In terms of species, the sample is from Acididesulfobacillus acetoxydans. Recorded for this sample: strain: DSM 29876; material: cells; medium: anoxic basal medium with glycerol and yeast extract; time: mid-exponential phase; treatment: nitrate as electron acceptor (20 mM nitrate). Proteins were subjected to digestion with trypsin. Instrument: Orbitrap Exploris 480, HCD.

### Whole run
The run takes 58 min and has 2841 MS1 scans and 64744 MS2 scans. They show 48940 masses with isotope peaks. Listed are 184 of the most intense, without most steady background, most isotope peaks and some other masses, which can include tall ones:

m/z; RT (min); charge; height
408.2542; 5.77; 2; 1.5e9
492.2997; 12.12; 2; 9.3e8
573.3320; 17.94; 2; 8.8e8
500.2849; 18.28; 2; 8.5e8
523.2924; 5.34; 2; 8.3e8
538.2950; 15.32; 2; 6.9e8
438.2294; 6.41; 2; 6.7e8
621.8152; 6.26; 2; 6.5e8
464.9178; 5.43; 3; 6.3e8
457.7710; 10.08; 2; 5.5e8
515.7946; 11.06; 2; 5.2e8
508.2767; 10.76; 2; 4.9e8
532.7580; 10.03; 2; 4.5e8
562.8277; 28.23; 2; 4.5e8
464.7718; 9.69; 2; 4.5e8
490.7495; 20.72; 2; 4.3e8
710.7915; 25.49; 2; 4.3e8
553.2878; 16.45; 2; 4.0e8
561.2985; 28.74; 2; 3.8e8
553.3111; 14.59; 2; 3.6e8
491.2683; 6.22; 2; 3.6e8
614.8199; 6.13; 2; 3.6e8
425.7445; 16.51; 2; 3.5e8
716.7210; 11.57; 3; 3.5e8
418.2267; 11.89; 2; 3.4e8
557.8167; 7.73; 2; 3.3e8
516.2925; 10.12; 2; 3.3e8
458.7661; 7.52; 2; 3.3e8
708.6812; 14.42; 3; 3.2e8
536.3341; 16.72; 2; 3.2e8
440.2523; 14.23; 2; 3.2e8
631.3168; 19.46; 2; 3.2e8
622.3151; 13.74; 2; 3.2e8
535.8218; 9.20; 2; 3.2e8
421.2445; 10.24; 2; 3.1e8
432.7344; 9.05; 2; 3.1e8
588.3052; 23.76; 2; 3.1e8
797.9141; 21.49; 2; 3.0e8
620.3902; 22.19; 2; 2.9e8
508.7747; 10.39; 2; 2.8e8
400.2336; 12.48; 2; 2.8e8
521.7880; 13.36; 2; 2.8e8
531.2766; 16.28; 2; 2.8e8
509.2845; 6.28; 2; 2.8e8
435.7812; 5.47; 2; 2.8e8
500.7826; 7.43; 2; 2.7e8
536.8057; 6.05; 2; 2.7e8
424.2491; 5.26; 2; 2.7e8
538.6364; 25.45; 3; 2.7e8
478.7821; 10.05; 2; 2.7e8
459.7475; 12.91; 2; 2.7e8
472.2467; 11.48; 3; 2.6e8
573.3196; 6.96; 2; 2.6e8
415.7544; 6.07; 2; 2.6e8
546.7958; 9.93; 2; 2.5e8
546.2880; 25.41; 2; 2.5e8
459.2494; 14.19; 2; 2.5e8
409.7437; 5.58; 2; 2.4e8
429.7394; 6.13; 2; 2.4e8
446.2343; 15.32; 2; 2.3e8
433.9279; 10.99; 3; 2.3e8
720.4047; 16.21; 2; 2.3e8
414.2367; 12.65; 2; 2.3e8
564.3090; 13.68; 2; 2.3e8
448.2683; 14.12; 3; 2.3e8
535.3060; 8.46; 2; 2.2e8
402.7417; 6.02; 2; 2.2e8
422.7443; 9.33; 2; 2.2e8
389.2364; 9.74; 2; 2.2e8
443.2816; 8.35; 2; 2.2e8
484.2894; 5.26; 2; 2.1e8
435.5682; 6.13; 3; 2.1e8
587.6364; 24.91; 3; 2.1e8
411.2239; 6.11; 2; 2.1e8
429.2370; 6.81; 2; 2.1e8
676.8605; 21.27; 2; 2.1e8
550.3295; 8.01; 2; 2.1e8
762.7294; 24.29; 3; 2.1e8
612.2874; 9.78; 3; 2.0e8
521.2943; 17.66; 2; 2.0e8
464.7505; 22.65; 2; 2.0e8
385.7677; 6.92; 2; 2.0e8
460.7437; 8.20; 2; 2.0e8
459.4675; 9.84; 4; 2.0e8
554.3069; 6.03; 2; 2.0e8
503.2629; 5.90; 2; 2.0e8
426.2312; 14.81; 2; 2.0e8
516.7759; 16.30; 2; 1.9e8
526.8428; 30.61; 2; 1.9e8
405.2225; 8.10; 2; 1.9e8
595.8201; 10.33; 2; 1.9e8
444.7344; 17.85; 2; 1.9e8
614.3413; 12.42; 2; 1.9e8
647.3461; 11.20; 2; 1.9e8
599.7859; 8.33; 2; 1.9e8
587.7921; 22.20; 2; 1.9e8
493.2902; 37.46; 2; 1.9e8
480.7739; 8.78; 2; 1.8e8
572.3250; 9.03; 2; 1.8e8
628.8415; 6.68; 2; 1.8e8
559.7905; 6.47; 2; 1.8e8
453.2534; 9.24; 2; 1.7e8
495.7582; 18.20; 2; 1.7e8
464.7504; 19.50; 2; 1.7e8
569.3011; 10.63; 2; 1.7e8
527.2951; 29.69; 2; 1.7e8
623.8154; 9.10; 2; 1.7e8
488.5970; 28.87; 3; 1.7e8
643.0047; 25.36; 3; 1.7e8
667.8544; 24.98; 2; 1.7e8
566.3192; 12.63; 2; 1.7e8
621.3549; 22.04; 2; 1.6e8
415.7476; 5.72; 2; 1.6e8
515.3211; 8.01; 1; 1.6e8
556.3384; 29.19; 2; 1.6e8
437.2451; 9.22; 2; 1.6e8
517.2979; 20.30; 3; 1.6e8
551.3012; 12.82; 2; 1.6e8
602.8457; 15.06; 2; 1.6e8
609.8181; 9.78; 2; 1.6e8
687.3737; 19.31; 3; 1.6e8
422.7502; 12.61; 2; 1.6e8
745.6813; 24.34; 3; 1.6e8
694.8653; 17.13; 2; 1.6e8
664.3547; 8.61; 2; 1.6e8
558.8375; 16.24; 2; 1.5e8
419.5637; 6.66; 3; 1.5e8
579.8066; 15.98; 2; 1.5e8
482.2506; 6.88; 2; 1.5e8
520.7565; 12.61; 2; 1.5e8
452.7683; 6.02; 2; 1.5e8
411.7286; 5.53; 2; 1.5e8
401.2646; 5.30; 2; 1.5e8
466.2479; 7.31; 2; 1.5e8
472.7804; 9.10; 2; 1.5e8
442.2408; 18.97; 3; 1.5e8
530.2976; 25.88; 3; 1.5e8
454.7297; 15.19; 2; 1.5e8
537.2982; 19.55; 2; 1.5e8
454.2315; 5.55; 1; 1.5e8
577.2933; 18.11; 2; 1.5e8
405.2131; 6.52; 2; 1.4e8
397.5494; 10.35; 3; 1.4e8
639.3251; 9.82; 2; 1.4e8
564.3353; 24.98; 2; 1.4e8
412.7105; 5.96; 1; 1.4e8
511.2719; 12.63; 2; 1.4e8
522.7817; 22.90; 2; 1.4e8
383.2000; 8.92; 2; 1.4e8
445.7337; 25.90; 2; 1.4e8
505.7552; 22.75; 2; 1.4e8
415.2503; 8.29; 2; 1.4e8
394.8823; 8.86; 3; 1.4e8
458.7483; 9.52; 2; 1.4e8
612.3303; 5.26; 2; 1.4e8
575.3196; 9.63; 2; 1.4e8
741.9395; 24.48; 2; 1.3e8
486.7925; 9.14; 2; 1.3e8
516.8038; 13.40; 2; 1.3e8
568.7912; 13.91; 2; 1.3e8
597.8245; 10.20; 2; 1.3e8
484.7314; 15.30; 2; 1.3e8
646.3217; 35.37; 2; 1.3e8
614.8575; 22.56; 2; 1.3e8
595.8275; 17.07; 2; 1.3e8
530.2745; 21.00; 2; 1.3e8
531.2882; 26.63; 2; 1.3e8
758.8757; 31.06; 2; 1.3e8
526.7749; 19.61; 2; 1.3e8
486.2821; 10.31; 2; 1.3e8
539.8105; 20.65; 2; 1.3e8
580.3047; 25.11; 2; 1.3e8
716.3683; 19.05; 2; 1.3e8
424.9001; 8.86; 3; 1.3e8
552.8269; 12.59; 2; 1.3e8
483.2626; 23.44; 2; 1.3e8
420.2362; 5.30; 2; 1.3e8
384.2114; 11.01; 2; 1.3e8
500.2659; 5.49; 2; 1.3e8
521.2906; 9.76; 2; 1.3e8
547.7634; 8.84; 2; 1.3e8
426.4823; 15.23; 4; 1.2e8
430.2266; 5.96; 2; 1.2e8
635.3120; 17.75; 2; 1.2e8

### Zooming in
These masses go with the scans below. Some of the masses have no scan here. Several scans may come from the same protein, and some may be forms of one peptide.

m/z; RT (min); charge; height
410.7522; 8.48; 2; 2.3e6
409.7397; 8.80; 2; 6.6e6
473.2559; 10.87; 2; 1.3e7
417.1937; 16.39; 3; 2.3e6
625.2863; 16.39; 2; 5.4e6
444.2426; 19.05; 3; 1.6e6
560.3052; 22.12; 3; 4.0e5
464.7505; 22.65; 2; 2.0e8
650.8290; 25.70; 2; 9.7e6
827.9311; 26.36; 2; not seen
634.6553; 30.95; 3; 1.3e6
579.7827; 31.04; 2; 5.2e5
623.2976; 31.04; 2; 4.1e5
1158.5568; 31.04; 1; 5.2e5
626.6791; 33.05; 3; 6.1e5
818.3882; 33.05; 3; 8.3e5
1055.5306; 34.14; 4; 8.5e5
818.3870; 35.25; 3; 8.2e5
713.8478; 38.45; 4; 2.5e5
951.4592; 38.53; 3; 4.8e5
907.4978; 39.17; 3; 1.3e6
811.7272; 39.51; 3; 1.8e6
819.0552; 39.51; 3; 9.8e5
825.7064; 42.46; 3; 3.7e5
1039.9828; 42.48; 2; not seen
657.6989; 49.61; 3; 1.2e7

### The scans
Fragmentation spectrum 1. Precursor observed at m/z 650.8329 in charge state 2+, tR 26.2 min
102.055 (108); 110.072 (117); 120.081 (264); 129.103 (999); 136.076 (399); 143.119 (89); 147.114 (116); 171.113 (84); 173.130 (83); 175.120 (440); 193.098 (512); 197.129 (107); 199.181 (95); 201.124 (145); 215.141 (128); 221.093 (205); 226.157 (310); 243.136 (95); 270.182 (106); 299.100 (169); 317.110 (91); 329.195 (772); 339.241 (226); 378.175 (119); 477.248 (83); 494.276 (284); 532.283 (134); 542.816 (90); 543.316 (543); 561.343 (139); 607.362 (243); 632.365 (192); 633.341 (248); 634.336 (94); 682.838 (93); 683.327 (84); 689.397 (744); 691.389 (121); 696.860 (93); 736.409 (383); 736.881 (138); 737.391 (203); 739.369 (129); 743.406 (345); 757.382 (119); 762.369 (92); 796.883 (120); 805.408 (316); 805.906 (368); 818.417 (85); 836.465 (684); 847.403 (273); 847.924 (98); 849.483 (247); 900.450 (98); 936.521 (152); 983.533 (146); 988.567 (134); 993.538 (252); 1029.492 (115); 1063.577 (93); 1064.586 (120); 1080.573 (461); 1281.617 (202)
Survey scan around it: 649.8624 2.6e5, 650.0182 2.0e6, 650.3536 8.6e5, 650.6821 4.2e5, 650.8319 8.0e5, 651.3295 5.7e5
Possible identities:
1. GYSGSLELYGVR (prob. 99%)
Peaks accounted for: 102.055 [Imm-E], 136.076 [Imm-Y], 175.120 [y1], 193.098 [a2], 221.093 [b2], 477.248 [y4-NH3], 494.276 [y4], 532.283 [y10-NH3^2+], 607.362 [y5], 736.409 [y6], 849.483 [y7], 936.521 [y8], 993.538 [y9], 1080.573 [y10]

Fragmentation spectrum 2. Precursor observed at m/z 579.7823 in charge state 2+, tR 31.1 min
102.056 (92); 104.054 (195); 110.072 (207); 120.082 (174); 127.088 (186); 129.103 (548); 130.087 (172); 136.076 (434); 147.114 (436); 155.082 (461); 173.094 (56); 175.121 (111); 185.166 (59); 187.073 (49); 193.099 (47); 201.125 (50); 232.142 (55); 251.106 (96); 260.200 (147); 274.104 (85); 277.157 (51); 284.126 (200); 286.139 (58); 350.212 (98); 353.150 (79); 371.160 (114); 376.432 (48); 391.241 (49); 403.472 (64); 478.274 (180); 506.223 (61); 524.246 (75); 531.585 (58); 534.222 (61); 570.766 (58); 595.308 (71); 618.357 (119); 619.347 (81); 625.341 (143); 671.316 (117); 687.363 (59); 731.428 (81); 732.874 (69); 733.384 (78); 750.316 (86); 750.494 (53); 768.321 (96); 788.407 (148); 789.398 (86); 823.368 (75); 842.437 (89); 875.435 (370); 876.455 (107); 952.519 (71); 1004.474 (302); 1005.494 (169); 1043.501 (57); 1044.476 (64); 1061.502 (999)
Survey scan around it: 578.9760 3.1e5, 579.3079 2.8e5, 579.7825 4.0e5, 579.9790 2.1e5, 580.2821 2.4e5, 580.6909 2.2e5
Possible identities:
1. PGESYFSMIK (prob. 99%)
Peaks accounted for: 102.056 [Imm-E], 104.054 [Imm-M], 120.082 [Imm-F], 127.088 [a2], 129.103 [y1-H2O], 130.087 [y1-NH3], 136.076 [Imm-Y], 147.114 [y1], 155.082 [b2], 187.073 [internal GE], 251.106 [internal SY], 260.200 [y2], 274.104 [internal GES], 284.126 [b3], 353.150 [b4-H2O], 371.160 [b4], 391.241 [y3], 478.274 [y4], 534.222 [b5], 570.766 [parent-H2O^2+], 625.341 [y5], 750.316 [b7-H2O], 768.321 [b7], 788.407 [y6], 875.435 [y7], 1004.474 [y8], 1043.501 [y9-H2O], 1044.476 [y9-NH3], 1061.502 [y9]

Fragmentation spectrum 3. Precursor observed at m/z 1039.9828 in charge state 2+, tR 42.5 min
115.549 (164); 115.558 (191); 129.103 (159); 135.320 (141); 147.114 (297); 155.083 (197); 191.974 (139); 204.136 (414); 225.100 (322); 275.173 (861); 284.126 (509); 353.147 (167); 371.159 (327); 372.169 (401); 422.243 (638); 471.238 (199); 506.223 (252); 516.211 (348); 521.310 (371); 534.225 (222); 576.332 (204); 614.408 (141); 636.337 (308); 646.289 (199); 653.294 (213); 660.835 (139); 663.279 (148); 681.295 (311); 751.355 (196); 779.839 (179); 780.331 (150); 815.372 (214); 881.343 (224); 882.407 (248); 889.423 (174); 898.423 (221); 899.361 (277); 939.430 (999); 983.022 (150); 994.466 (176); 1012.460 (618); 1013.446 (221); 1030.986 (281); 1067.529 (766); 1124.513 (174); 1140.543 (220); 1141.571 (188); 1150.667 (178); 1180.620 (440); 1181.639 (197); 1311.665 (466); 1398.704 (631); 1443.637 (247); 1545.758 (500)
Compared with scan 2, the neutral mass is about 920.40 Da heavier. The peaks in common include scan 2's b2, b3, b4, b5 and y1. Shifted by that mass: scan 2's y2 to 1180.620 (y11 here), y3 to 1311.665 (y12 here), y4 to 1398.704 (y13 here), y5 to 1545.758 (y14 here).
Possible identities:
1. PGESYFSMIKGMDDVFAGK (prob. 99%)
Peaks accounted for: 129.103 [y1-H2O], 147.114 [y1], 155.083 [b2], 204.136 [y2], 275.173 [y3], 284.126 [b3], 353.147 [b4-H2O], 371.159 [b4], 422.243 [y4], 516.211 [b5-H2O], 521.310 [y5], 534.225 [b5], 636.337 [y6], 653.294 [a6], 663.279 [b6-H2O], 681.295 [b6], 779.839 [b14^2+], 882.407 [y8], 889.423 [y16-H2O^2+], 898.423 [y16^2+], 899.361 [b8], 939.430 [y9], 1012.460 [b9], 1030.986 [parent-H2O^2+], 1067.529 [y10], 1140.543 [b10], 1180.620 [y11], 1311.665 [y12], 1398.704 [y13], 1443.637 [b13], 1545.758 [y14]

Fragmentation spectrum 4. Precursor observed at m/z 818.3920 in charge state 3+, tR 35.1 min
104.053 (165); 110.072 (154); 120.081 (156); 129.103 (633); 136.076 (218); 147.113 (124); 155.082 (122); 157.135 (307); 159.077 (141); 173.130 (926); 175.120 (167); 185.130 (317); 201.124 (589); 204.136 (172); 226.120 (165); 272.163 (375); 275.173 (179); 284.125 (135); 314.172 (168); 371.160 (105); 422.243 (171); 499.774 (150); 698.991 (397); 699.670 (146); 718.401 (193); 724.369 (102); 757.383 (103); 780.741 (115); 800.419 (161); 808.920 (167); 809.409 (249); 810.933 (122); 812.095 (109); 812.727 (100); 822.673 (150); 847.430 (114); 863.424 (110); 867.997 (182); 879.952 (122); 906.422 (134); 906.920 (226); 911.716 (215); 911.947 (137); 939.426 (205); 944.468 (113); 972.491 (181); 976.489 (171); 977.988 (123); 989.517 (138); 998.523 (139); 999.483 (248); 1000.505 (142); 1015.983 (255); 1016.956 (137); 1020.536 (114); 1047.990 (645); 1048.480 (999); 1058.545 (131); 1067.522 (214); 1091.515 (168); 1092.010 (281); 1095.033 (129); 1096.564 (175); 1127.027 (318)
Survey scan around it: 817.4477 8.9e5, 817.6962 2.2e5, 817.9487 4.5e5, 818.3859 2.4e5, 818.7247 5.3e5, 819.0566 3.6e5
Compared with scan 3, this peptide measures about 374.20 Da heavier. The peaks in common include that scan's y1, y2, y3, y4, y9 and y10.
Possible identities:
1. SIASPGESYFSM[+15.9949]IKGMDDVFAGK (prob. 90%)
Peaks accounted for: 104.053 [Imm-M], 120.081 [Imm-F], 129.103 [y1-H2O], 136.076 [Imm-Y], 147.113 [y1], 173.130 [a2], 201.124 [b2], 204.136 [y2], 272.163 [b3], 275.173 [y3], 284.125 [internal PGE], 371.160 [internal SPGE], 422.243 [y4], 812.727 [parent-NH3^3+], 906.422 [y16^2+], 906.920 [y16^2+ iso1], 939.426 [y9], 1015.983 [y19-CH4SO^2+], 1047.990 [y19^2+], 1067.522 [y10], 1091.515 [y20^2+], 1092.010 [y20^2+ iso1], 1127.027 [y21^2+]

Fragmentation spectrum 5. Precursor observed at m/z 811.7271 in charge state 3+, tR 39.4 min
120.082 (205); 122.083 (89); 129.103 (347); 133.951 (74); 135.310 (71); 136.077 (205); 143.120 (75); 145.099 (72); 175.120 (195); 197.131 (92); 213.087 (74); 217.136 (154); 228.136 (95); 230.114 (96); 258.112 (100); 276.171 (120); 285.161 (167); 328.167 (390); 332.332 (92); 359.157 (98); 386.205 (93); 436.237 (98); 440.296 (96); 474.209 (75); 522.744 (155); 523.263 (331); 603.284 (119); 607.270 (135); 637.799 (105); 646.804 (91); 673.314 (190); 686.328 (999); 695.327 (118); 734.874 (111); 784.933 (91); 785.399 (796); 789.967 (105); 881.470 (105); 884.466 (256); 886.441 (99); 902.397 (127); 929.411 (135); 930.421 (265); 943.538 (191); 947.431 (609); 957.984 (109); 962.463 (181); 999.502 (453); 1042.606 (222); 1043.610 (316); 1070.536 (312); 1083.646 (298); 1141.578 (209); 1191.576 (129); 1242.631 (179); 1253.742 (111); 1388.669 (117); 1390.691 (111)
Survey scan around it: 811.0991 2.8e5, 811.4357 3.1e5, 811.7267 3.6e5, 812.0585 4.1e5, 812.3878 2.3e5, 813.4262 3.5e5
Possible identities:
1. QGVTFQNGDPFTAADVVYSFNR (prob. 99%)
Peaks accounted for: 120.082 [Imm-F], 136.077 [Imm-Y], 175.120 [y1], 213.087 [internal DP], 258.112 [internal AAD], 285.161 [b3], 359.157 [internal TAAD], 386.205 [b4], 436.237 [y3], 523.263 [y4], 603.284 [internal PFTAAD], 686.328 [y5], 734.874 [y13-H2O^2+], 785.399 [y6], 884.466 [y7], 929.411 [b9-H2O], 930.421 [b9-NH3], 947.431 [b9], 999.502 [y8], 1070.536 [y9], 1141.578 [y10], 1191.576 [b11], 1242.631 [y11]
Likely also present: VLVRVDFNVPLSEGGQITDDTR/3 at m/z 810.77, with 276.171 [y2], 607.270 [y5], 943.538 [b8], 962.463 [y9], 1388.669 [y13]

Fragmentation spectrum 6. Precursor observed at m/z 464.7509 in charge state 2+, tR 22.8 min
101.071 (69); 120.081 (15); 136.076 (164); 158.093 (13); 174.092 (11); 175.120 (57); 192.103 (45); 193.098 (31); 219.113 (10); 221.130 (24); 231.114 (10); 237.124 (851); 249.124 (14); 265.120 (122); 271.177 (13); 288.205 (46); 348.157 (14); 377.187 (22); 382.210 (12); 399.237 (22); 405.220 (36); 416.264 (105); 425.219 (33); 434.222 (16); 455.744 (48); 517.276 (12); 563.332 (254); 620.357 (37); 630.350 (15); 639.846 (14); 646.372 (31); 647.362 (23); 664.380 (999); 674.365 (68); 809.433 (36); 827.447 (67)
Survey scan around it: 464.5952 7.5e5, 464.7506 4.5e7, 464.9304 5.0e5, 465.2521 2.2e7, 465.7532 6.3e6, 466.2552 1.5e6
Possible identities:
1. TYTFQLR (prob. 99%)
Peaks accounted for: 101.071 [Imm-Q], 120.081 [Imm-F], 136.076 [Imm-Y], 158.093 [y1-NH3], 175.120 [y1], 221.130 [internal TF-CO], 231.114 [internal TF-H2O], 237.124 [a2], 249.124 [internal TF], 265.120 [b2], 271.177 [y2-NH3], 288.205 [y2], 348.157 [b3-H2O], 377.187 [internal TFQ], 399.237 [y3-NH3], 405.220 [y6-H2O^2+], 416.264 [y3], 455.744 [parent-H2O^2+], 563.332 [y4], 646.372 [y5-H2O], 664.380 [y5], 809.433 [y6-H2O], 827.447 [y6]

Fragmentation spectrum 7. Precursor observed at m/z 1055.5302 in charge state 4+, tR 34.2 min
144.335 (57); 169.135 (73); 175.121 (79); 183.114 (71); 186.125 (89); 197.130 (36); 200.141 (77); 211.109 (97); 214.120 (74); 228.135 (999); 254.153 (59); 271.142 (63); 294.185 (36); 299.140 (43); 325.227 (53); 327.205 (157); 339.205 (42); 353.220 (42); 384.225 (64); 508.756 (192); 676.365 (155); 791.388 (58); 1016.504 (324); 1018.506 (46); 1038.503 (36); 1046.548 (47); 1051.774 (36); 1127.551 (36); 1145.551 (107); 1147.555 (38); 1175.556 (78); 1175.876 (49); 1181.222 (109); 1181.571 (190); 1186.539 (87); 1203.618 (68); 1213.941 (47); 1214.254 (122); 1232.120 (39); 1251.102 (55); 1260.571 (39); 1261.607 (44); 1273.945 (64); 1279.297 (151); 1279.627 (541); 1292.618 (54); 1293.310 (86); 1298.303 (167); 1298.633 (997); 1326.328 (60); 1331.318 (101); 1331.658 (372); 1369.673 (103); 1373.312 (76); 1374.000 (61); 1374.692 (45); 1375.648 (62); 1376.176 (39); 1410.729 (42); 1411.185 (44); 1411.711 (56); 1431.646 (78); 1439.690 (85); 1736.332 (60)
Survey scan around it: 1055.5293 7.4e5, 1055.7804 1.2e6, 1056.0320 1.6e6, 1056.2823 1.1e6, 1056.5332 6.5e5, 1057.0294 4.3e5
Possible identities:
1. INVGPVVAEVEEVRVEKPNVMQGWQGNDEPQDSETAIR (prob. 90%)
Peaks accounted for: 175.121 [y1], 200.141 [a2], 211.109 [b2-NH3], 228.135 [b2], 254.153 [internal VGP], 271.142 [internal NVG], 327.205 [b3], 353.220 [internal VGPV], 384.225 [b4], 508.756 [y9^2+], 676.365 [y6], 791.388 [y7], 1016.504 [y9], 1145.551 [y10], 1186.539 [y21^2+], 1260.571 [y11], 1279.297 [y34^3+], 1279.627 [y34^3+ iso1], 1298.303 [y35^3+], 1331.318 [y36^3+], 1331.658 [y36^3+ iso1], 1431.646 [y13]

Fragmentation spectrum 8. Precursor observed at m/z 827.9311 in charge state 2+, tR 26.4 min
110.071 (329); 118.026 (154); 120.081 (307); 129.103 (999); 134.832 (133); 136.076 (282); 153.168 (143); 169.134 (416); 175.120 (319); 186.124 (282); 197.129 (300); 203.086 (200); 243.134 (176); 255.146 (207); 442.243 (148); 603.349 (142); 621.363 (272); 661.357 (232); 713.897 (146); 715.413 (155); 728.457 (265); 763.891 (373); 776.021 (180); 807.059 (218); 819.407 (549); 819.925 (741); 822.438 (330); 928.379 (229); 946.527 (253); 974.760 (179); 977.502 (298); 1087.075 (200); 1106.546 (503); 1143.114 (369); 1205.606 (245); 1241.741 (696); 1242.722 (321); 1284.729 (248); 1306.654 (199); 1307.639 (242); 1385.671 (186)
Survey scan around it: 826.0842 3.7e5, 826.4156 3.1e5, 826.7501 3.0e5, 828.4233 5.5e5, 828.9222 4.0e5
Possible identities:
1. GKYTVEFDLTQPTR (prob. 98%)
Peaks accounted for: 120.081 [Imm-F], 136.076 [Imm-Y], 175.120 [y1], 186.124 [b2], 715.413 [y6], 819.407 [parent-NH3^2+], 977.502 [y8], 1106.546 [y9], 1205.606 [y10], 1306.654 [y11]

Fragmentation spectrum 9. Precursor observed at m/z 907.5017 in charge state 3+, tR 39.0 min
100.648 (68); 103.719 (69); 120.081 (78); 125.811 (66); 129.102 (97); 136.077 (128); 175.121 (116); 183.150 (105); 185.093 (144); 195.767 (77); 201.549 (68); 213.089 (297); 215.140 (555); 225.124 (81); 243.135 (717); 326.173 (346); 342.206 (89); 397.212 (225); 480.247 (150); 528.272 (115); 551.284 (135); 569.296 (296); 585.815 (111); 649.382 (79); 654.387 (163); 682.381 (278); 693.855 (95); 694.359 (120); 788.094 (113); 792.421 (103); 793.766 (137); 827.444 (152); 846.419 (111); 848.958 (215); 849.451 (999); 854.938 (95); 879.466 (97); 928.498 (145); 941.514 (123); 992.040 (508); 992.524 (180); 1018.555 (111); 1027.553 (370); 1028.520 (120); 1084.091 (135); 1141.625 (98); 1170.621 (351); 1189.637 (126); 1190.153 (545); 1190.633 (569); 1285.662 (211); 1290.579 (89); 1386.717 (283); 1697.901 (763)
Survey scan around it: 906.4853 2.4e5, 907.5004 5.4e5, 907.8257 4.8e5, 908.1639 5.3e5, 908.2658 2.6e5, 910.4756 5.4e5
Possible identities:
1. EIVPDLATALPTITN[+0.9840]GGKTYTFQLR (prob. 90%)
Peaks accounted for: 120.081 [Imm-F], 136.077 [Imm-Y], 175.121 [y1], 185.093 [internal PD-CO], 213.089 [internal PD], 215.140 [a2], 225.124 [b2-H2O], 243.135 [b2], 326.173 [internal PDL], 342.206 [b3], 397.212 [internal PDLA], 528.272 [internal PTITN[+0.9840]], 569.296 [internal PDLATA], 585.815 [y10^2+], 693.855 [y12^2+], 694.359 [y12^2+ iso1], 792.421 [y14-NH3^2+], 793.766 [y22^3+], 827.444 [y6], 849.451 [y15^2+], 928.498 [y7], 941.514 [y17^2+], 992.040 [y18^2+], 1018.555 [y19-H2O^2+], 1027.553 [y19^2+], 1084.091 [y20^2+], 1141.625 [y21^2+], 1170.621 [y10], 1190.153 [y22^2+], 1285.662 [y11], 1386.717 [y12], 1697.901 [y15]

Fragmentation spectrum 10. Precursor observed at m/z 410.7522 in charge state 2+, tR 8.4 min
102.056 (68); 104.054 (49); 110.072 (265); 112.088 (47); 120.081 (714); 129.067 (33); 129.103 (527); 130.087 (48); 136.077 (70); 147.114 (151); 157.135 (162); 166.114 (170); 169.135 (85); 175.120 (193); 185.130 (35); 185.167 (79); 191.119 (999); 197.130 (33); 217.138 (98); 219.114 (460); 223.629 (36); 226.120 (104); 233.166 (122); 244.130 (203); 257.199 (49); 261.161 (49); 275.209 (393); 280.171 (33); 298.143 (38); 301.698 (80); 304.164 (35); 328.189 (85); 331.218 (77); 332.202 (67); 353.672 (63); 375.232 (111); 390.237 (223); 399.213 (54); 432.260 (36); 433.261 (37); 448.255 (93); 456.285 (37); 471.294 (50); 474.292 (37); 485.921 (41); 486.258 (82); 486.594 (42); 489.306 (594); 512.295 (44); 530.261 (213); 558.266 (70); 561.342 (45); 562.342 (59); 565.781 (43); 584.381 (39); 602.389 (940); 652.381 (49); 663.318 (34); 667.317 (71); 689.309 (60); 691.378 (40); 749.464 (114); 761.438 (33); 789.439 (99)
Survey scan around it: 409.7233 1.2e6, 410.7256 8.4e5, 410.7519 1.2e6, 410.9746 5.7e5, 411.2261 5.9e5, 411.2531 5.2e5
Possible identities:
1. AFIVDKK (prob. 99%)
Peaks accounted for: 120.081 [Imm-F], 129.103 [y1-H2O], 130.087 [y1-NH3], 147.114 [y1], 191.119 [a2], 219.114 [b2], 233.166 [internal FI-CO], 244.130 [internal DK], 257.199 [y2-H2O], 261.161 [internal FI], 275.209 [y2], 301.698 [y5^2+], 328.189 [internal IVD], 332.202 [b3], 375.232 [y6^2+], 390.237 [y3], 456.285 [internal IVDK], 471.294 [y4-H2O], 489.306 [y4], 584.381 [y5-H2O], 602.389 [y5], 749.464 [y6]

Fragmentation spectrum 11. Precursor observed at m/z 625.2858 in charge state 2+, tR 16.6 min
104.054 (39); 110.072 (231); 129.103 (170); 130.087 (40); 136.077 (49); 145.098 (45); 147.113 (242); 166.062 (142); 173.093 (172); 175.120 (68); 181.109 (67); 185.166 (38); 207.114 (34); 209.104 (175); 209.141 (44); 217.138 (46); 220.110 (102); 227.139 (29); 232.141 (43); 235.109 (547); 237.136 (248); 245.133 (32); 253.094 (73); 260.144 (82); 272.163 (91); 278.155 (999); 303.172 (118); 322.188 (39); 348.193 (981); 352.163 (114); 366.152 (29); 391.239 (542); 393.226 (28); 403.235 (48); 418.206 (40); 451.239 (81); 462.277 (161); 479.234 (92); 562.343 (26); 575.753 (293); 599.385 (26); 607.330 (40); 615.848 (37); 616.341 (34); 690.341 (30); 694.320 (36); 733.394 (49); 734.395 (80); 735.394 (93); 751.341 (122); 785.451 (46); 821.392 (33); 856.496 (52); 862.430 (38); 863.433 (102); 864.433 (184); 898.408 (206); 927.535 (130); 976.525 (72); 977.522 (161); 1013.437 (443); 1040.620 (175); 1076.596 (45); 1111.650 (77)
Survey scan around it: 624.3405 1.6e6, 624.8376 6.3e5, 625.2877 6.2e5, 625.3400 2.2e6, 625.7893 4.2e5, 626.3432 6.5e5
Possible identities:
1. VHDFGFEGEGR (prob. 99%)
Peaks accounted for: 110.072 [Imm-H], 175.120 [y1], 209.141 [a2], 232.141 [y2], 237.136 [b2], 352.163 [b3], 418.206 [y4], 575.753 [y10^2+], 694.320 [y6], 751.341 [y7], 898.408 [y8], 1013.437 [y9]

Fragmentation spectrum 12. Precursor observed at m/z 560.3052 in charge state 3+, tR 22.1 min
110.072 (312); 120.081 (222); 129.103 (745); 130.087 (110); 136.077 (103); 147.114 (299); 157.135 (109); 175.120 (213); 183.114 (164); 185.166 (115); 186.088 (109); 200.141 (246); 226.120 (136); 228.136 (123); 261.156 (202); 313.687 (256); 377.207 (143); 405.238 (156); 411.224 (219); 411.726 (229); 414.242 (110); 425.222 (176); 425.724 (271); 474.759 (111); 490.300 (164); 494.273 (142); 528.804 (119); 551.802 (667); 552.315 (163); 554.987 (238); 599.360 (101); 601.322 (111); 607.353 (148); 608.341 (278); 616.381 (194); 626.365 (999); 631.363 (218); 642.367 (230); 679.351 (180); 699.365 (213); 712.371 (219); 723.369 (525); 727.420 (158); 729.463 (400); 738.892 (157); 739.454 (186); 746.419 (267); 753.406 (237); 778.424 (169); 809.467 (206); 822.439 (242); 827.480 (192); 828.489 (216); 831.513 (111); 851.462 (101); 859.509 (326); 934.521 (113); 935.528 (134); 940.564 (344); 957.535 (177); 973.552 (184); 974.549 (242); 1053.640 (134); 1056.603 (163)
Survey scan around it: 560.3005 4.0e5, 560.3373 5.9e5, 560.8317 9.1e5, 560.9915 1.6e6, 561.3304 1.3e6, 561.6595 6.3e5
Possible identities:
1. KAAGLEELNPSVWHK (prob. 90%)
Peaks accounted for: 110.072 [Imm-H], 129.103 [y1-H2O], 130.087 [y1-NH3], 147.114 [y1], 183.114 [b2-NH3], 200.141 [b2], 377.207 [y6^2+], 425.222 [y7-H2O^2+], 552.315 [b6-H2O], 699.365 [b7], 753.406 [y6]
Likely also present: QGLVDGYAGLK/2 at m/z 560.81, with 186.088 [b2], 608.341 [y6], 723.369 [y7], 822.439 [y8], 935.528 [y9]

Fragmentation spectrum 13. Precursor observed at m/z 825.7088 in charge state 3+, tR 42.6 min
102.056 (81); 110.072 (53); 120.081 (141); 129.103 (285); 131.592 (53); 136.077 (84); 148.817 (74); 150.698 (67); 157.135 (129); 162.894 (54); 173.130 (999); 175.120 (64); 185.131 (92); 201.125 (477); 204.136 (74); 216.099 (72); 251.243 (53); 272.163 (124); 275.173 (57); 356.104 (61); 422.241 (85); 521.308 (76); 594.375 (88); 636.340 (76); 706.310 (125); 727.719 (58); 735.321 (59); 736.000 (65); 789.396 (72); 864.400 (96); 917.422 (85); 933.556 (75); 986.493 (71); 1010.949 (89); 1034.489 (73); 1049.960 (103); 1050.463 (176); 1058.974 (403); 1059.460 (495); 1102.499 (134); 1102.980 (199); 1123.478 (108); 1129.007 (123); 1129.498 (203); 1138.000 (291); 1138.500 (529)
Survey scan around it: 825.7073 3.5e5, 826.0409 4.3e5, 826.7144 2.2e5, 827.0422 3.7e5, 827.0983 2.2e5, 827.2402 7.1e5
Possible identities:
1. SIASPGESYFSMIKGM[+15.9949]DDVFAGK, carrying a sodium ion in place of a proton (+21.982 Da) at an undetermined site (prob. 20%)
2. SIASPGESYFSM[+15.9949]IKGMDDVFAGK + a sodium ion in place of a proton (+21.982 Da) (site open) (prob. 15%)
Peaks accounted for under the best match: 102.056 [Imm-E], 120.081 [Imm-F], 129.103 [y1-H2O], 136.077 [Imm-Y], 157.135 [internal IA-CO], 173.130 [a2], 185.131 [internal IA], 201.125 [b2], 204.136 [y2], 272.163 [b3], 275.173 [y3], 422.241 [y4], 521.308 [y5], 636.340 [y6], 917.422 [y16^2+], 1049.960 [y19-H2O^2+], 1050.463 [y19-NH3^2+], 1058.974 [y19^2+], 1102.499 [y20^2+], 1129.007 [y21-H2O^2+], 1129.498 [y21-NH3^2+], 1138.000 [y21^2+], 1138.500 [y21^2+ iso1]

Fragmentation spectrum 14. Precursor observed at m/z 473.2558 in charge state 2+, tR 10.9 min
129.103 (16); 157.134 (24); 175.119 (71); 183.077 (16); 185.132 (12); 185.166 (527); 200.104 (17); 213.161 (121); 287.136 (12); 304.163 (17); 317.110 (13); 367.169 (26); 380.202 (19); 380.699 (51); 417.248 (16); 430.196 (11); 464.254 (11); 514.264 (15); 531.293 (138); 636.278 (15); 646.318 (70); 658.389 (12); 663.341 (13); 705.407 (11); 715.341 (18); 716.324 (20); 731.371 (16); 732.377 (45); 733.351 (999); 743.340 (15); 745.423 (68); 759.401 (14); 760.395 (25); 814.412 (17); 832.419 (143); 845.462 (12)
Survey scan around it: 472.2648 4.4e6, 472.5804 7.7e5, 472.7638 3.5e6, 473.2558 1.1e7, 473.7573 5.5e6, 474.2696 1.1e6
Possible identities:
1. LVSDNLER (prob. 99%)
Peaks accounted for: 175.119 [y1], 185.166 [a2], 213.161 [b2], 287.136 [y2-NH3], 304.163 [y2], 317.110 [internal SDN], 417.248 [y3], 430.196 [internal SDNL], 464.254 [parent-H2O^2+], 514.264 [y4-NH3], 531.293 [y4], 646.318 [y5], 715.341 [y6-H2O], 716.324 [y6-NH3], 733.351 [y6], 814.412 [y7-H2O], 832.419 [y7]

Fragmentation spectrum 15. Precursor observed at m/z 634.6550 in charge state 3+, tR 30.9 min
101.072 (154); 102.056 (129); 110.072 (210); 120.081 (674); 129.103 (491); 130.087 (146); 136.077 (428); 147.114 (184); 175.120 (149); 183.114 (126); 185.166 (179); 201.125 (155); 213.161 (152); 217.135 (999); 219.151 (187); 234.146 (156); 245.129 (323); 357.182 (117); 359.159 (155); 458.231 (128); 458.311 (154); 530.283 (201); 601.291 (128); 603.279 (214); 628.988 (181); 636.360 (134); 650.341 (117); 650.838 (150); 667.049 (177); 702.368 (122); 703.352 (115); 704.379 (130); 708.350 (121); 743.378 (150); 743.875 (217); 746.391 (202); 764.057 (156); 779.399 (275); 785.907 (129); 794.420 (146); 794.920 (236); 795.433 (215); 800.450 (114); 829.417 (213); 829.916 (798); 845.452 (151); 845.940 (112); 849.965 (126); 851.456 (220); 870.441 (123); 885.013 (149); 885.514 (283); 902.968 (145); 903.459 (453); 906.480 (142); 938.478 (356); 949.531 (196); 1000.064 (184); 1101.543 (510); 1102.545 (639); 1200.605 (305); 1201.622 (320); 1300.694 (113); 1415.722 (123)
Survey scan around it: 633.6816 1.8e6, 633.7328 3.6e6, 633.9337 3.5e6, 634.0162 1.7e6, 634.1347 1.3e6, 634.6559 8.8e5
Possible identities:
1. PFTAADVVYSFNREASK (prob. 99%)
Peaks accounted for: 102.056 [Imm-E], 120.081 [Imm-F], 129.103 [y1-H2O], 130.087 [y1-NH3], 136.077 [Imm-Y], 147.114 [y1], 217.135 [a2], 234.146 [y2], 245.129 [b2], 357.182 [internal AADV], 359.159 [internal TAAD], 603.279 [b6], 628.988 [parent-NH3^3+], 650.341 [y11^2+], 650.838 [y11^2+ iso1], 704.379 [y6], 743.378 [y13^2+], 743.875 [y13^2+ iso1], 829.417 [y15^2+], 851.456 [y7], 902.968 [y16^2+], 938.478 [y8], 1101.543 [y9], 1102.545 [y9 iso1], 1200.605 [y10]

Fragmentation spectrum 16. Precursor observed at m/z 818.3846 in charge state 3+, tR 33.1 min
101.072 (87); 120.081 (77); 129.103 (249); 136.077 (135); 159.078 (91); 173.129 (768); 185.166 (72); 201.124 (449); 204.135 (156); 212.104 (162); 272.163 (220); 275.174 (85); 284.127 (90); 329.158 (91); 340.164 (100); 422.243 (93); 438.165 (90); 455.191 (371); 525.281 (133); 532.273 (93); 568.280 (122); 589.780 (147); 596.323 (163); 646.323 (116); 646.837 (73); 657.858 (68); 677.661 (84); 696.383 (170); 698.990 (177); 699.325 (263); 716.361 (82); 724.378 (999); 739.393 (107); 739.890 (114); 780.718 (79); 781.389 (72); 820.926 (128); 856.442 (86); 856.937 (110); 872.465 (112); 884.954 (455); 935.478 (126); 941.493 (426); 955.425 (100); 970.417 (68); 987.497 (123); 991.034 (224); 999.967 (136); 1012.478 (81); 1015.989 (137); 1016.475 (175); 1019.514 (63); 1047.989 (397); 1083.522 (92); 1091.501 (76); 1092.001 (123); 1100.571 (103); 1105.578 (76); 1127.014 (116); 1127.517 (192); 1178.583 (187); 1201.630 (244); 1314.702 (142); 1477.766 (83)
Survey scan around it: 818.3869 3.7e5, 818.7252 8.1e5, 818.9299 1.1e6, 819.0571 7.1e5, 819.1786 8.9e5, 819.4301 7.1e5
Same precursor as scan 4, but 2 min earlier. A modification may sit on another residue here, which would move the fragments between the two sites. The peaks in common include that scan's b2, b3, y2, y3, y4, y19^2+, y20^2+ and y21^2+.
Possible identities:
1. SIASPGESYFSMIKGM[+15.9949]DDVFAGK (prob. 90%)
Peaks accounted for: 120.081 [Imm-F], 129.103 [y1-H2O], 136.077 [Imm-Y], 173.129 [a2], 201.124 [b2], 204.135 [y2], 272.163 [b3], 275.174 [y3], 284.127 [internal PGE], 422.243 [y4], 699.325 [y13-NH3^2+], 781.389 [y14^2+], 955.425 [y9], 1015.989 [y19-CH4SO^2+], 1016.475 [b19^2+], 1047.989 [y19^2+], 1083.522 [y10], 1091.501 [y20^2+], 1092.001 [y20^2+ iso1], 1127.014 [y21^2+], 1127.517 [y21^2+ iso1], 1178.583 [y11-H2O]
Likely also present: DGRPVAQPNQDLVLGAYYLTIDRPGATGEGK/4 at m/z 818.68, with 329.158 [b3], 525.281 [b5], 596.323 [b6], 716.361 [y8], 724.378 [b7], 872.465 [y9], 935.478 [b9], 987.497 [y10], 1100.571 [y11], 1201.630 [y12], 1314.702 [y13], 1477.766 [y14]

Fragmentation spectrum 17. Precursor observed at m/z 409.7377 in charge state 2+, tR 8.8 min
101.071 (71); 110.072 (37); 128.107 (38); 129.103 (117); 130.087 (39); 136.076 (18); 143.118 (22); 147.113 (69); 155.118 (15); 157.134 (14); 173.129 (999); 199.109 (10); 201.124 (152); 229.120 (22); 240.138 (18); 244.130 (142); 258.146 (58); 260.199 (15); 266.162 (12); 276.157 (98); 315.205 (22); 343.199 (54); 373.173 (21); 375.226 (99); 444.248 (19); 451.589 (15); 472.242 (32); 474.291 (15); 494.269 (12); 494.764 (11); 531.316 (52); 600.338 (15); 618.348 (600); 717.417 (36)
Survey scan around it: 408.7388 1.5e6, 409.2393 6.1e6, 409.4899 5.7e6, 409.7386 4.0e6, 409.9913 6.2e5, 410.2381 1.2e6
Possible identities:
1. TVSGVVEK (prob. 99%)
Peaks accounted for: 129.103 [y1-H2O], 130.087 [y1-NH3], 147.113 [y1], 173.129 [a2], 201.124 [b2], 229.120 [internal VE], 244.130 [internal VSG], 258.146 [y2-H2O], 266.162 [y5^2+], 276.157 [y2], 343.199 [internal VSGV], 375.226 [y3], 444.248 [b5], 474.291 [y4], 531.316 [y5], 600.338 [y6-H2O], 618.348 [y6], 717.417 [y7]

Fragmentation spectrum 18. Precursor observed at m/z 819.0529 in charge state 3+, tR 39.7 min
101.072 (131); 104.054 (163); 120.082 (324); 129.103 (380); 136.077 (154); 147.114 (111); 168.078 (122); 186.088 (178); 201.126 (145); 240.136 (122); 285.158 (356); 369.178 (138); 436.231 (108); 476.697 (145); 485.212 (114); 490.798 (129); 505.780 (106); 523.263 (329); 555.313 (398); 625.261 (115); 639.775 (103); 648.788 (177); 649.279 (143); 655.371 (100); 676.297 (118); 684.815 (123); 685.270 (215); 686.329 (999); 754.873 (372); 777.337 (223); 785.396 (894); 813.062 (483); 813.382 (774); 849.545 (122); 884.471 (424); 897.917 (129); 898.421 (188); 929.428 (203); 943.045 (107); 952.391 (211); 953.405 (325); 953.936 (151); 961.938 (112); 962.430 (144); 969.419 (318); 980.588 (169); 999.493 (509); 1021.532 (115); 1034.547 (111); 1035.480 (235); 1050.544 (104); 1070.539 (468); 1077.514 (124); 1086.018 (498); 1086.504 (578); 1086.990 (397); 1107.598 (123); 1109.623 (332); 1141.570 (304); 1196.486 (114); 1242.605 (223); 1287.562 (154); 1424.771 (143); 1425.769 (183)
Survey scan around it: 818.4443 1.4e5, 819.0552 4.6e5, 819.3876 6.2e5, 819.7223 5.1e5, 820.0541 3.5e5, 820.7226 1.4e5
Against scan 5, this peptide measures about 21.98 Da heavier. The peaks in common include that scan's y4, y5, y6, y7, y8, y9, y10 and y11. Moved by the same mass: that scan's b9 to 969.419.
Possible identities:
1. QGVTFQNGDPFTAADVVYSFNR + a sodium ion in place of a proton (+21.982 Da) (site open) (prob. 90%)
Peaks accounted for: 101.072 [a1], 120.082 [Imm-F], 136.077 [Imm-Y], 168.078 [b2-H2O], 186.088 [b2], 201.126 [internal VT], 285.158 [b3], 369.178 [b4-NH3], 436.231 [y3], 523.263 [y4], 686.329 [y5], 785.396 [y6], 813.382 [parent-NH3^3+], 884.471 [y7], 897.917 [y16^2+], 898.421 [y16^2+ iso1], 952.391 [b9-NH3], 961.938 [y17^2+], 969.419 [b9], 999.493 [y8], 1035.480 [y18^2+], 1070.539 [y9], 1141.570 [y10], 1196.486 [b11-NH3], 1242.605 [y11]

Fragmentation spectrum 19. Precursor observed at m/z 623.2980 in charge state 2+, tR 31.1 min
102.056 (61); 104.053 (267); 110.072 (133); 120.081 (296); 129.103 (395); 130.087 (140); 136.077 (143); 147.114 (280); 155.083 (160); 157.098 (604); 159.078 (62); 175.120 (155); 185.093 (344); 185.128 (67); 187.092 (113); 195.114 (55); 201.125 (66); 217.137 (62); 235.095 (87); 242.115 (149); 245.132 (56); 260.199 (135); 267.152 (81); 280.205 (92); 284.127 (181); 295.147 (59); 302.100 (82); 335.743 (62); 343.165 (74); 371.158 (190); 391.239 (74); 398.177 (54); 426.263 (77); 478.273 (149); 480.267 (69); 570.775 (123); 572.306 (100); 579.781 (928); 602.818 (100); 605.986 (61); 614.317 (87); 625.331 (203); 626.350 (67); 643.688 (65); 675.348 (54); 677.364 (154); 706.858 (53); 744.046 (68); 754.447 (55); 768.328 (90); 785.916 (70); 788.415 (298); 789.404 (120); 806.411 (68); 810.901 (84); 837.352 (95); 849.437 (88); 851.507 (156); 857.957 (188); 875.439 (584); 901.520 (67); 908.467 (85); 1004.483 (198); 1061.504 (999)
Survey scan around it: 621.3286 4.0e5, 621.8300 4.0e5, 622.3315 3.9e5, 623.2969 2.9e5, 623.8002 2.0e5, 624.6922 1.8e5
Compared with scan 2, this peptide measures about 87.03 Da heavier. The two peak together, so the shorter may have broken off the longer in the ion source. The peaks in common include that scan's y1, y2, y3, y4, y6, y7, y8 and y9. Moved by the same mass: that scan's b2 to 242.115 (b3 here), b3 to 371.158 (b4 here).
Possible identities:
1. SPGESYFSMIK (prob. 99%)
Peaks accounted for: 102.056 [Imm-E], 104.053 [Imm-M], 120.081 [Imm-F], 129.103 [y1-H2O], 130.087 [y1-NH3], 136.077 [Imm-Y], 147.114 [y1], 155.083 [internal PG], 157.098 [a2], 185.093 [b2], 217.137 [internal MI-CO], 242.115 [b3], 245.132 [internal MI], 260.199 [y2], 284.127 [internal PGE], 343.165 [a4], 371.158 [b4], 391.239 [y3], 398.177 [internal SYF], 478.273 [y4], 570.775 [y10-H2O^2+], 579.781 [y10^2+], 768.328 [b7], 788.415 [y6], 837.352 [b8-H2O], 875.439 [y7], 1004.483 [y8], 1061.504 [y9]

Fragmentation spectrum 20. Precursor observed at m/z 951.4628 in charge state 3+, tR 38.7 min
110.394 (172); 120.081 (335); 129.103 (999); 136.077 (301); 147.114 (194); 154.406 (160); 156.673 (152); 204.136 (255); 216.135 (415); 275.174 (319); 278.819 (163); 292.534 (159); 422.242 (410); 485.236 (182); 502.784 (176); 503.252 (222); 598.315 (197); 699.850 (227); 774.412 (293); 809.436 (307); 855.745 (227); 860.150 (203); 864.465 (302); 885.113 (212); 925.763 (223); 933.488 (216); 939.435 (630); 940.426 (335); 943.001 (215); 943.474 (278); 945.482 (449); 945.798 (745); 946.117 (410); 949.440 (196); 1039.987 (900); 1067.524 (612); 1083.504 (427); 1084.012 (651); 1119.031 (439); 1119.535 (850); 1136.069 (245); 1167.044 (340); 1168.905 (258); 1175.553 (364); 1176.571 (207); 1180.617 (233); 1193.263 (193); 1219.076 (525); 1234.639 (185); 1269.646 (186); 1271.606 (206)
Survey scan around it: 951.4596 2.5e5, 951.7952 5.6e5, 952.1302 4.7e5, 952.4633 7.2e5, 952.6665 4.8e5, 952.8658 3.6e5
Against scan 3, the neutral mass is about 773.42 Da heavier. Shared peaks include that scan's y1, y2, y3, y4, y9, y10 and y11.
Possible identities:
1. EASKSIASPGESYFSMIKGMDDVFAGK (prob. 99%)
Peaks accounted for: 120.081 [Imm-F], 129.103 [y1-H2O], 136.077 [Imm-Y], 147.114 [y1], 204.136 [y2], 216.135 [internal SK], 275.174 [y3], 422.242 [y4], 485.236 [b5-H2O], 503.252 [b5], 598.315 [b6-H2O], 699.850 [y13^2+], 774.412 [b8], 939.435 [y9], 945.798 [parent-NH3^3+], 1039.987 [y19^2+], 1067.524 [y10], 1083.504 [y20^2+], 1084.012 [y20^2+ iso1], 1119.031 [y21^2+], 1119.535 [y21^2+ iso1], 1167.044 [y22-NH3^2+], 1175.553 [y22^2+], 1180.617 [y11], 1219.076 [y23^2+]

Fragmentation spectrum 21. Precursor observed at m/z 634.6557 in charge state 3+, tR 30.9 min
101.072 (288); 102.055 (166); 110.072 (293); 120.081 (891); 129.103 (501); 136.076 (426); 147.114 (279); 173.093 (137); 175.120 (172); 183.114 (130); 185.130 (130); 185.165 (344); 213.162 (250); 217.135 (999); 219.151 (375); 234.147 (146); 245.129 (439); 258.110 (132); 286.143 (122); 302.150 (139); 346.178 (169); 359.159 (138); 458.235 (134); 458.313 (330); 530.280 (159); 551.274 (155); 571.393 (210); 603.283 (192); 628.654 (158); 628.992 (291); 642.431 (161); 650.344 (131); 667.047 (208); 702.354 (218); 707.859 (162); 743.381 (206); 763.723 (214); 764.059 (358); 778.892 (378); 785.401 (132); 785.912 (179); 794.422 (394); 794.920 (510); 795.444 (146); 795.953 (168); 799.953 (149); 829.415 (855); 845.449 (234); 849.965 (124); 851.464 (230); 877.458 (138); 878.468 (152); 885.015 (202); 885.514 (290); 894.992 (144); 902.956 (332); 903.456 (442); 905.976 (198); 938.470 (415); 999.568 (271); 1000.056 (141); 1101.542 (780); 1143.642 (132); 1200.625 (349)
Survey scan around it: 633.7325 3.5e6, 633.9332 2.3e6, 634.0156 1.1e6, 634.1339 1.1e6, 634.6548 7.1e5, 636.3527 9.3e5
Same precursor as scan 15 and at about the same time. Shared peaks include scan 15's y2, y8, y9, y10, y11^2+, y13^2+, y15^2+ and y16^2+.
Possible identities:
1. PFTAADVVYSFNREASK (prob. 99%)
Peaks accounted for: 102.055 [Imm-E], 120.081 [Imm-F], 129.103 [y1-H2O], 136.076 [Imm-Y], 147.114 [y1], 173.093 [internal TA], 217.135 [a2], 234.147 [y2], 245.129 [b2], 258.110 [internal AAD], 286.143 [internal ADV], 346.178 [b3], 359.159 [internal TAAD], 551.274 [y9^2+], 603.283 [b6], 628.654 [parent-H2O^3+], 628.992 [parent-NH3^3+], 650.344 [y11^2+], 702.354 [b7], 707.859 [y12^2+], 743.381 [y13^2+], 778.892 [y14^2+], 829.415 [y15^2+], 902.956 [y16^2+], 903.456 [y16^2+ iso1], 938.470 [y8], 1101.542 [y9], 1200.625 [y10]

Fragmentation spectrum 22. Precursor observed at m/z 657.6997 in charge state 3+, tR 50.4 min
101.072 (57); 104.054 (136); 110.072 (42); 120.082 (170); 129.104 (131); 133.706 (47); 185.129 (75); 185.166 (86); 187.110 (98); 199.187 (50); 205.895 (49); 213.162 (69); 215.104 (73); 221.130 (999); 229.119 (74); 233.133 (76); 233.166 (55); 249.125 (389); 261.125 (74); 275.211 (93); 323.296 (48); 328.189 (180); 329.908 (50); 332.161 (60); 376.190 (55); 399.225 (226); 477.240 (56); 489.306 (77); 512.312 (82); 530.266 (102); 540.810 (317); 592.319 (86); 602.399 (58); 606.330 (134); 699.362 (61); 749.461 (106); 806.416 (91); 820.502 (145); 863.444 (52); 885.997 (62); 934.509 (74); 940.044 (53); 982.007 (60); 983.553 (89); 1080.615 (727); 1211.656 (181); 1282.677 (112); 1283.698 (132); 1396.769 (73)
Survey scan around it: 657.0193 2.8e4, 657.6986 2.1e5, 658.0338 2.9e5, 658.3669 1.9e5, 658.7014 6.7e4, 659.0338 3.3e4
Against scan 10, this peptide measures about 1150.59 Da heavier. The peaks in common include that scan's y2, y4, y5 and y6.
Possible identities:
1. TFLDVLAMPYAFIVDKK (prob. 99%)
Peaks accounted for: 104.054 [Imm-M], 120.082 [Imm-F], 129.104 [y1-H2O], 185.129 [internal LA], 185.166 [internal VL-CO], 187.110 [y3-NH3^2+], 213.162 [internal VL], 215.104 [internal DV], 221.130 [a2], 229.119 [internal LD], 249.125 [b2], 261.125 [internal PY], 275.211 [y2], 328.189 [internal LDV], 332.161 [internal PYA], 376.190 [internal FLD], 399.225 [internal DVLA], 477.240 [b4], 489.306 [y4], 540.810 [y9^2+], 592.319 [internal PYAFI], 602.399 [y5], 606.330 [y10^2+], 749.461 [y6], 820.502 [y7], 983.553 [y8], 1080.615 [y9], 1211.656 [y10], 1282.677 [y11]

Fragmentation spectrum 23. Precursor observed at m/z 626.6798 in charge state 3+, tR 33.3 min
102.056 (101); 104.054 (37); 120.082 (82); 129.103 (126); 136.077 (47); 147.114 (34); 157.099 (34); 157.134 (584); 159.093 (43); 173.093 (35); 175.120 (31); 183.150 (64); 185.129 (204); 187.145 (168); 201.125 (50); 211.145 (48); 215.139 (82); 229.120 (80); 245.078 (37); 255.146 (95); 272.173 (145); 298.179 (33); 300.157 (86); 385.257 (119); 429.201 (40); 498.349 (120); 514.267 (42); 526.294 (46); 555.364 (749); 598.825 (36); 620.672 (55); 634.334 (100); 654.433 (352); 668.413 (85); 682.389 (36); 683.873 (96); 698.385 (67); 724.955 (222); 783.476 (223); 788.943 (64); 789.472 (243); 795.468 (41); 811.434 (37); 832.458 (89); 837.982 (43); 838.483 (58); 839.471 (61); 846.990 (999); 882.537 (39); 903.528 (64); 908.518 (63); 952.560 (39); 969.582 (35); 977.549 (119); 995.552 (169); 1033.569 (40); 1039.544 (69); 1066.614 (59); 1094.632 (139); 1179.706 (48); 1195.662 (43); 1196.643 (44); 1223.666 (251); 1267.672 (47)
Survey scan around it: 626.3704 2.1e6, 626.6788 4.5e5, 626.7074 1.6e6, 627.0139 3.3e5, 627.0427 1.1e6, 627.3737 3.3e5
Possible identities:
1. TLSPIVAYSTLLRGDGSK (prob. 90%)
Peaks accounted for: 129.103 [y1-H2O], 136.077 [Imm-Y], 147.114 [y1], 187.145 [a2], 215.139 [b2], 526.294 [y15^3+], 598.825 [y11^2+], 620.672 [parent-H2O^3+], 634.334 [y12^2+], 683.873 [y13^2+], 788.943 [y15^2+], 832.458 [y16^2+], 1033.569 [b10], 1196.643 [y11], 1267.672 [y12]
Likely also present: ALDEIRPISVEVGLLPR/3 at m/z 626.37, with 175.120 [y1], 185.129 [b2], 272.173 [y2], 300.157 [b3], 385.257 [y3], 429.201 [b4], 555.364 [y5], 654.433 [y6], 698.385 [b6], 783.476 [y7], 969.582 [y9], 995.552 [b9], 1094.632 [b10], 1223.666 [b11]

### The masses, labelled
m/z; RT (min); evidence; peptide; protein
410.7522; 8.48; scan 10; AFIVDKK; Heme-binding protein A (A0A8S0Y3K4)
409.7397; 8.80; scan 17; TVSGVVEK; Heme-binding protein A (A0A8S0Y3K4)
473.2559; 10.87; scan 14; LVSDNLER; CRISPR associated protein Cas6 (A0A8S0W543)
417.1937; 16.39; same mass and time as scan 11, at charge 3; VHDFGFEGEGR; CRISPR associated protein Cas6 (A0A8S0W543)
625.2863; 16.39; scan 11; VHDFGFEGEGR; CRISPR associated protein Cas6 (A0A8S0W543)
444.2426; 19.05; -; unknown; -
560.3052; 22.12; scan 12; KAAGLEELNPSVWHK; CRISPR associated protein Cas6 (A0A8S0W543)
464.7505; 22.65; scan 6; TYTFQLR; Heme-binding protein A (A0A8S0Y3K4)
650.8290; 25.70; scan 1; GYSGSLELYGVR; CRISPR associated protein Cas6 (A0A8S0W543)
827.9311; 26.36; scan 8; GKYTVEFDLTQPTR; Heme-binding protein A (A0A8S0Y3K4)
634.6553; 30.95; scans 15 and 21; PFTAADVVYSFNREASK; Heme-binding protein A (A0A8S0Y3K4)
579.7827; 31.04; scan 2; PGESYFSMIK; Heme-binding protein A (A0A8S0Y3K4)
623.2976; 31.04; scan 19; SPGESYFSMIK; Heme-binding protein A (A0A8S0Y3K4)
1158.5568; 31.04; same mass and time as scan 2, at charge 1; PGESYFSMIK; Heme-binding protein A (A0A8S0Y3K4)
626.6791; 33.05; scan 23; TLSPIVAYSTLLRGDGSK; CRISPR associated protein Cas6 (A0A8S0W543)
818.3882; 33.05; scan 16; SIASPGESYFSMIKGM[+15.9949]DDVFAGK; Heme-binding protein A (A0A8S0Y3K4)
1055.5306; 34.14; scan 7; INVGPVVAEVEEVRVEKPNVMQGWQGNDEPQDSETAIR; CRISPR associated protein Cas6 (A0A8S0W543)
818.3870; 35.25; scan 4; SIASPGESYFSM[+15.9949]IKGMDDVFAGK; Heme-binding protein A (A0A8S0Y3K4)
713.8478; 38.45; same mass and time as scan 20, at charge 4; EASKSIASPGESYFSMIKGMDDVFAGK; Heme-binding protein A (A0A8S0Y3K4)
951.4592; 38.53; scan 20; EASKSIASPGESYFSMIKGMDDVFAGK; Heme-binding protein A (A0A8S0Y3K4)
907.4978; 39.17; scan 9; EIVPDLATALPTITN[+0.9840]GGKTYTFQLR; Heme-binding protein A (A0A8S0Y3K4)
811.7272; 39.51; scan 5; QGVTFQNGDPFTAADVVYSFNR; Heme-binding protein A (A0A8S0Y3K4)
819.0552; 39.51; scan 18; QGVTFQNGDPFTAADVVYSFNR plus a sodium ion in place of a proton (+21.982 Da), site not determined; Heme-binding protein A (A0A8S0Y3K4)
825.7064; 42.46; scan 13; SIASPGESYFSMIKGM[+15.9949]DDVFAGK + a sodium ion in place of a proton (+21.982 Da) (site open) (only a guess); Heme-binding protein A (A0A8S0Y3K4), if the peptide is right
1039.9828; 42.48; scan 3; PGESYFSMIKGMDDVFAGK; Heme-binding protein A (A0A8S0Y3K4)
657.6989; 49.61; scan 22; TFLDVLAMPYAFIVDKK; Heme-binding protein A (A0A8S0Y3K4)

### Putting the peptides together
- Scans 1, 7, 11, 12, 14 and 23: 6 peptides of CRISPR associated protein Cas6 (DEACI_0128, A0A8S0W543). These scans cover residues 39-49, 103-140, 145-162, 177-199 and 312-323 of its 351 residues.
- Scans 2, 3, 4, 5, 6, 8, 9, 10, 15, 16, 17, 18, 19, 20, 21 and 22: 13 peptides of Heme-binding protein A (DEACI_2838, A0A8S0Y3K4). These scans cover residues 94-167 and 170-208 of its 564 residues. Scan 13 may belong here too.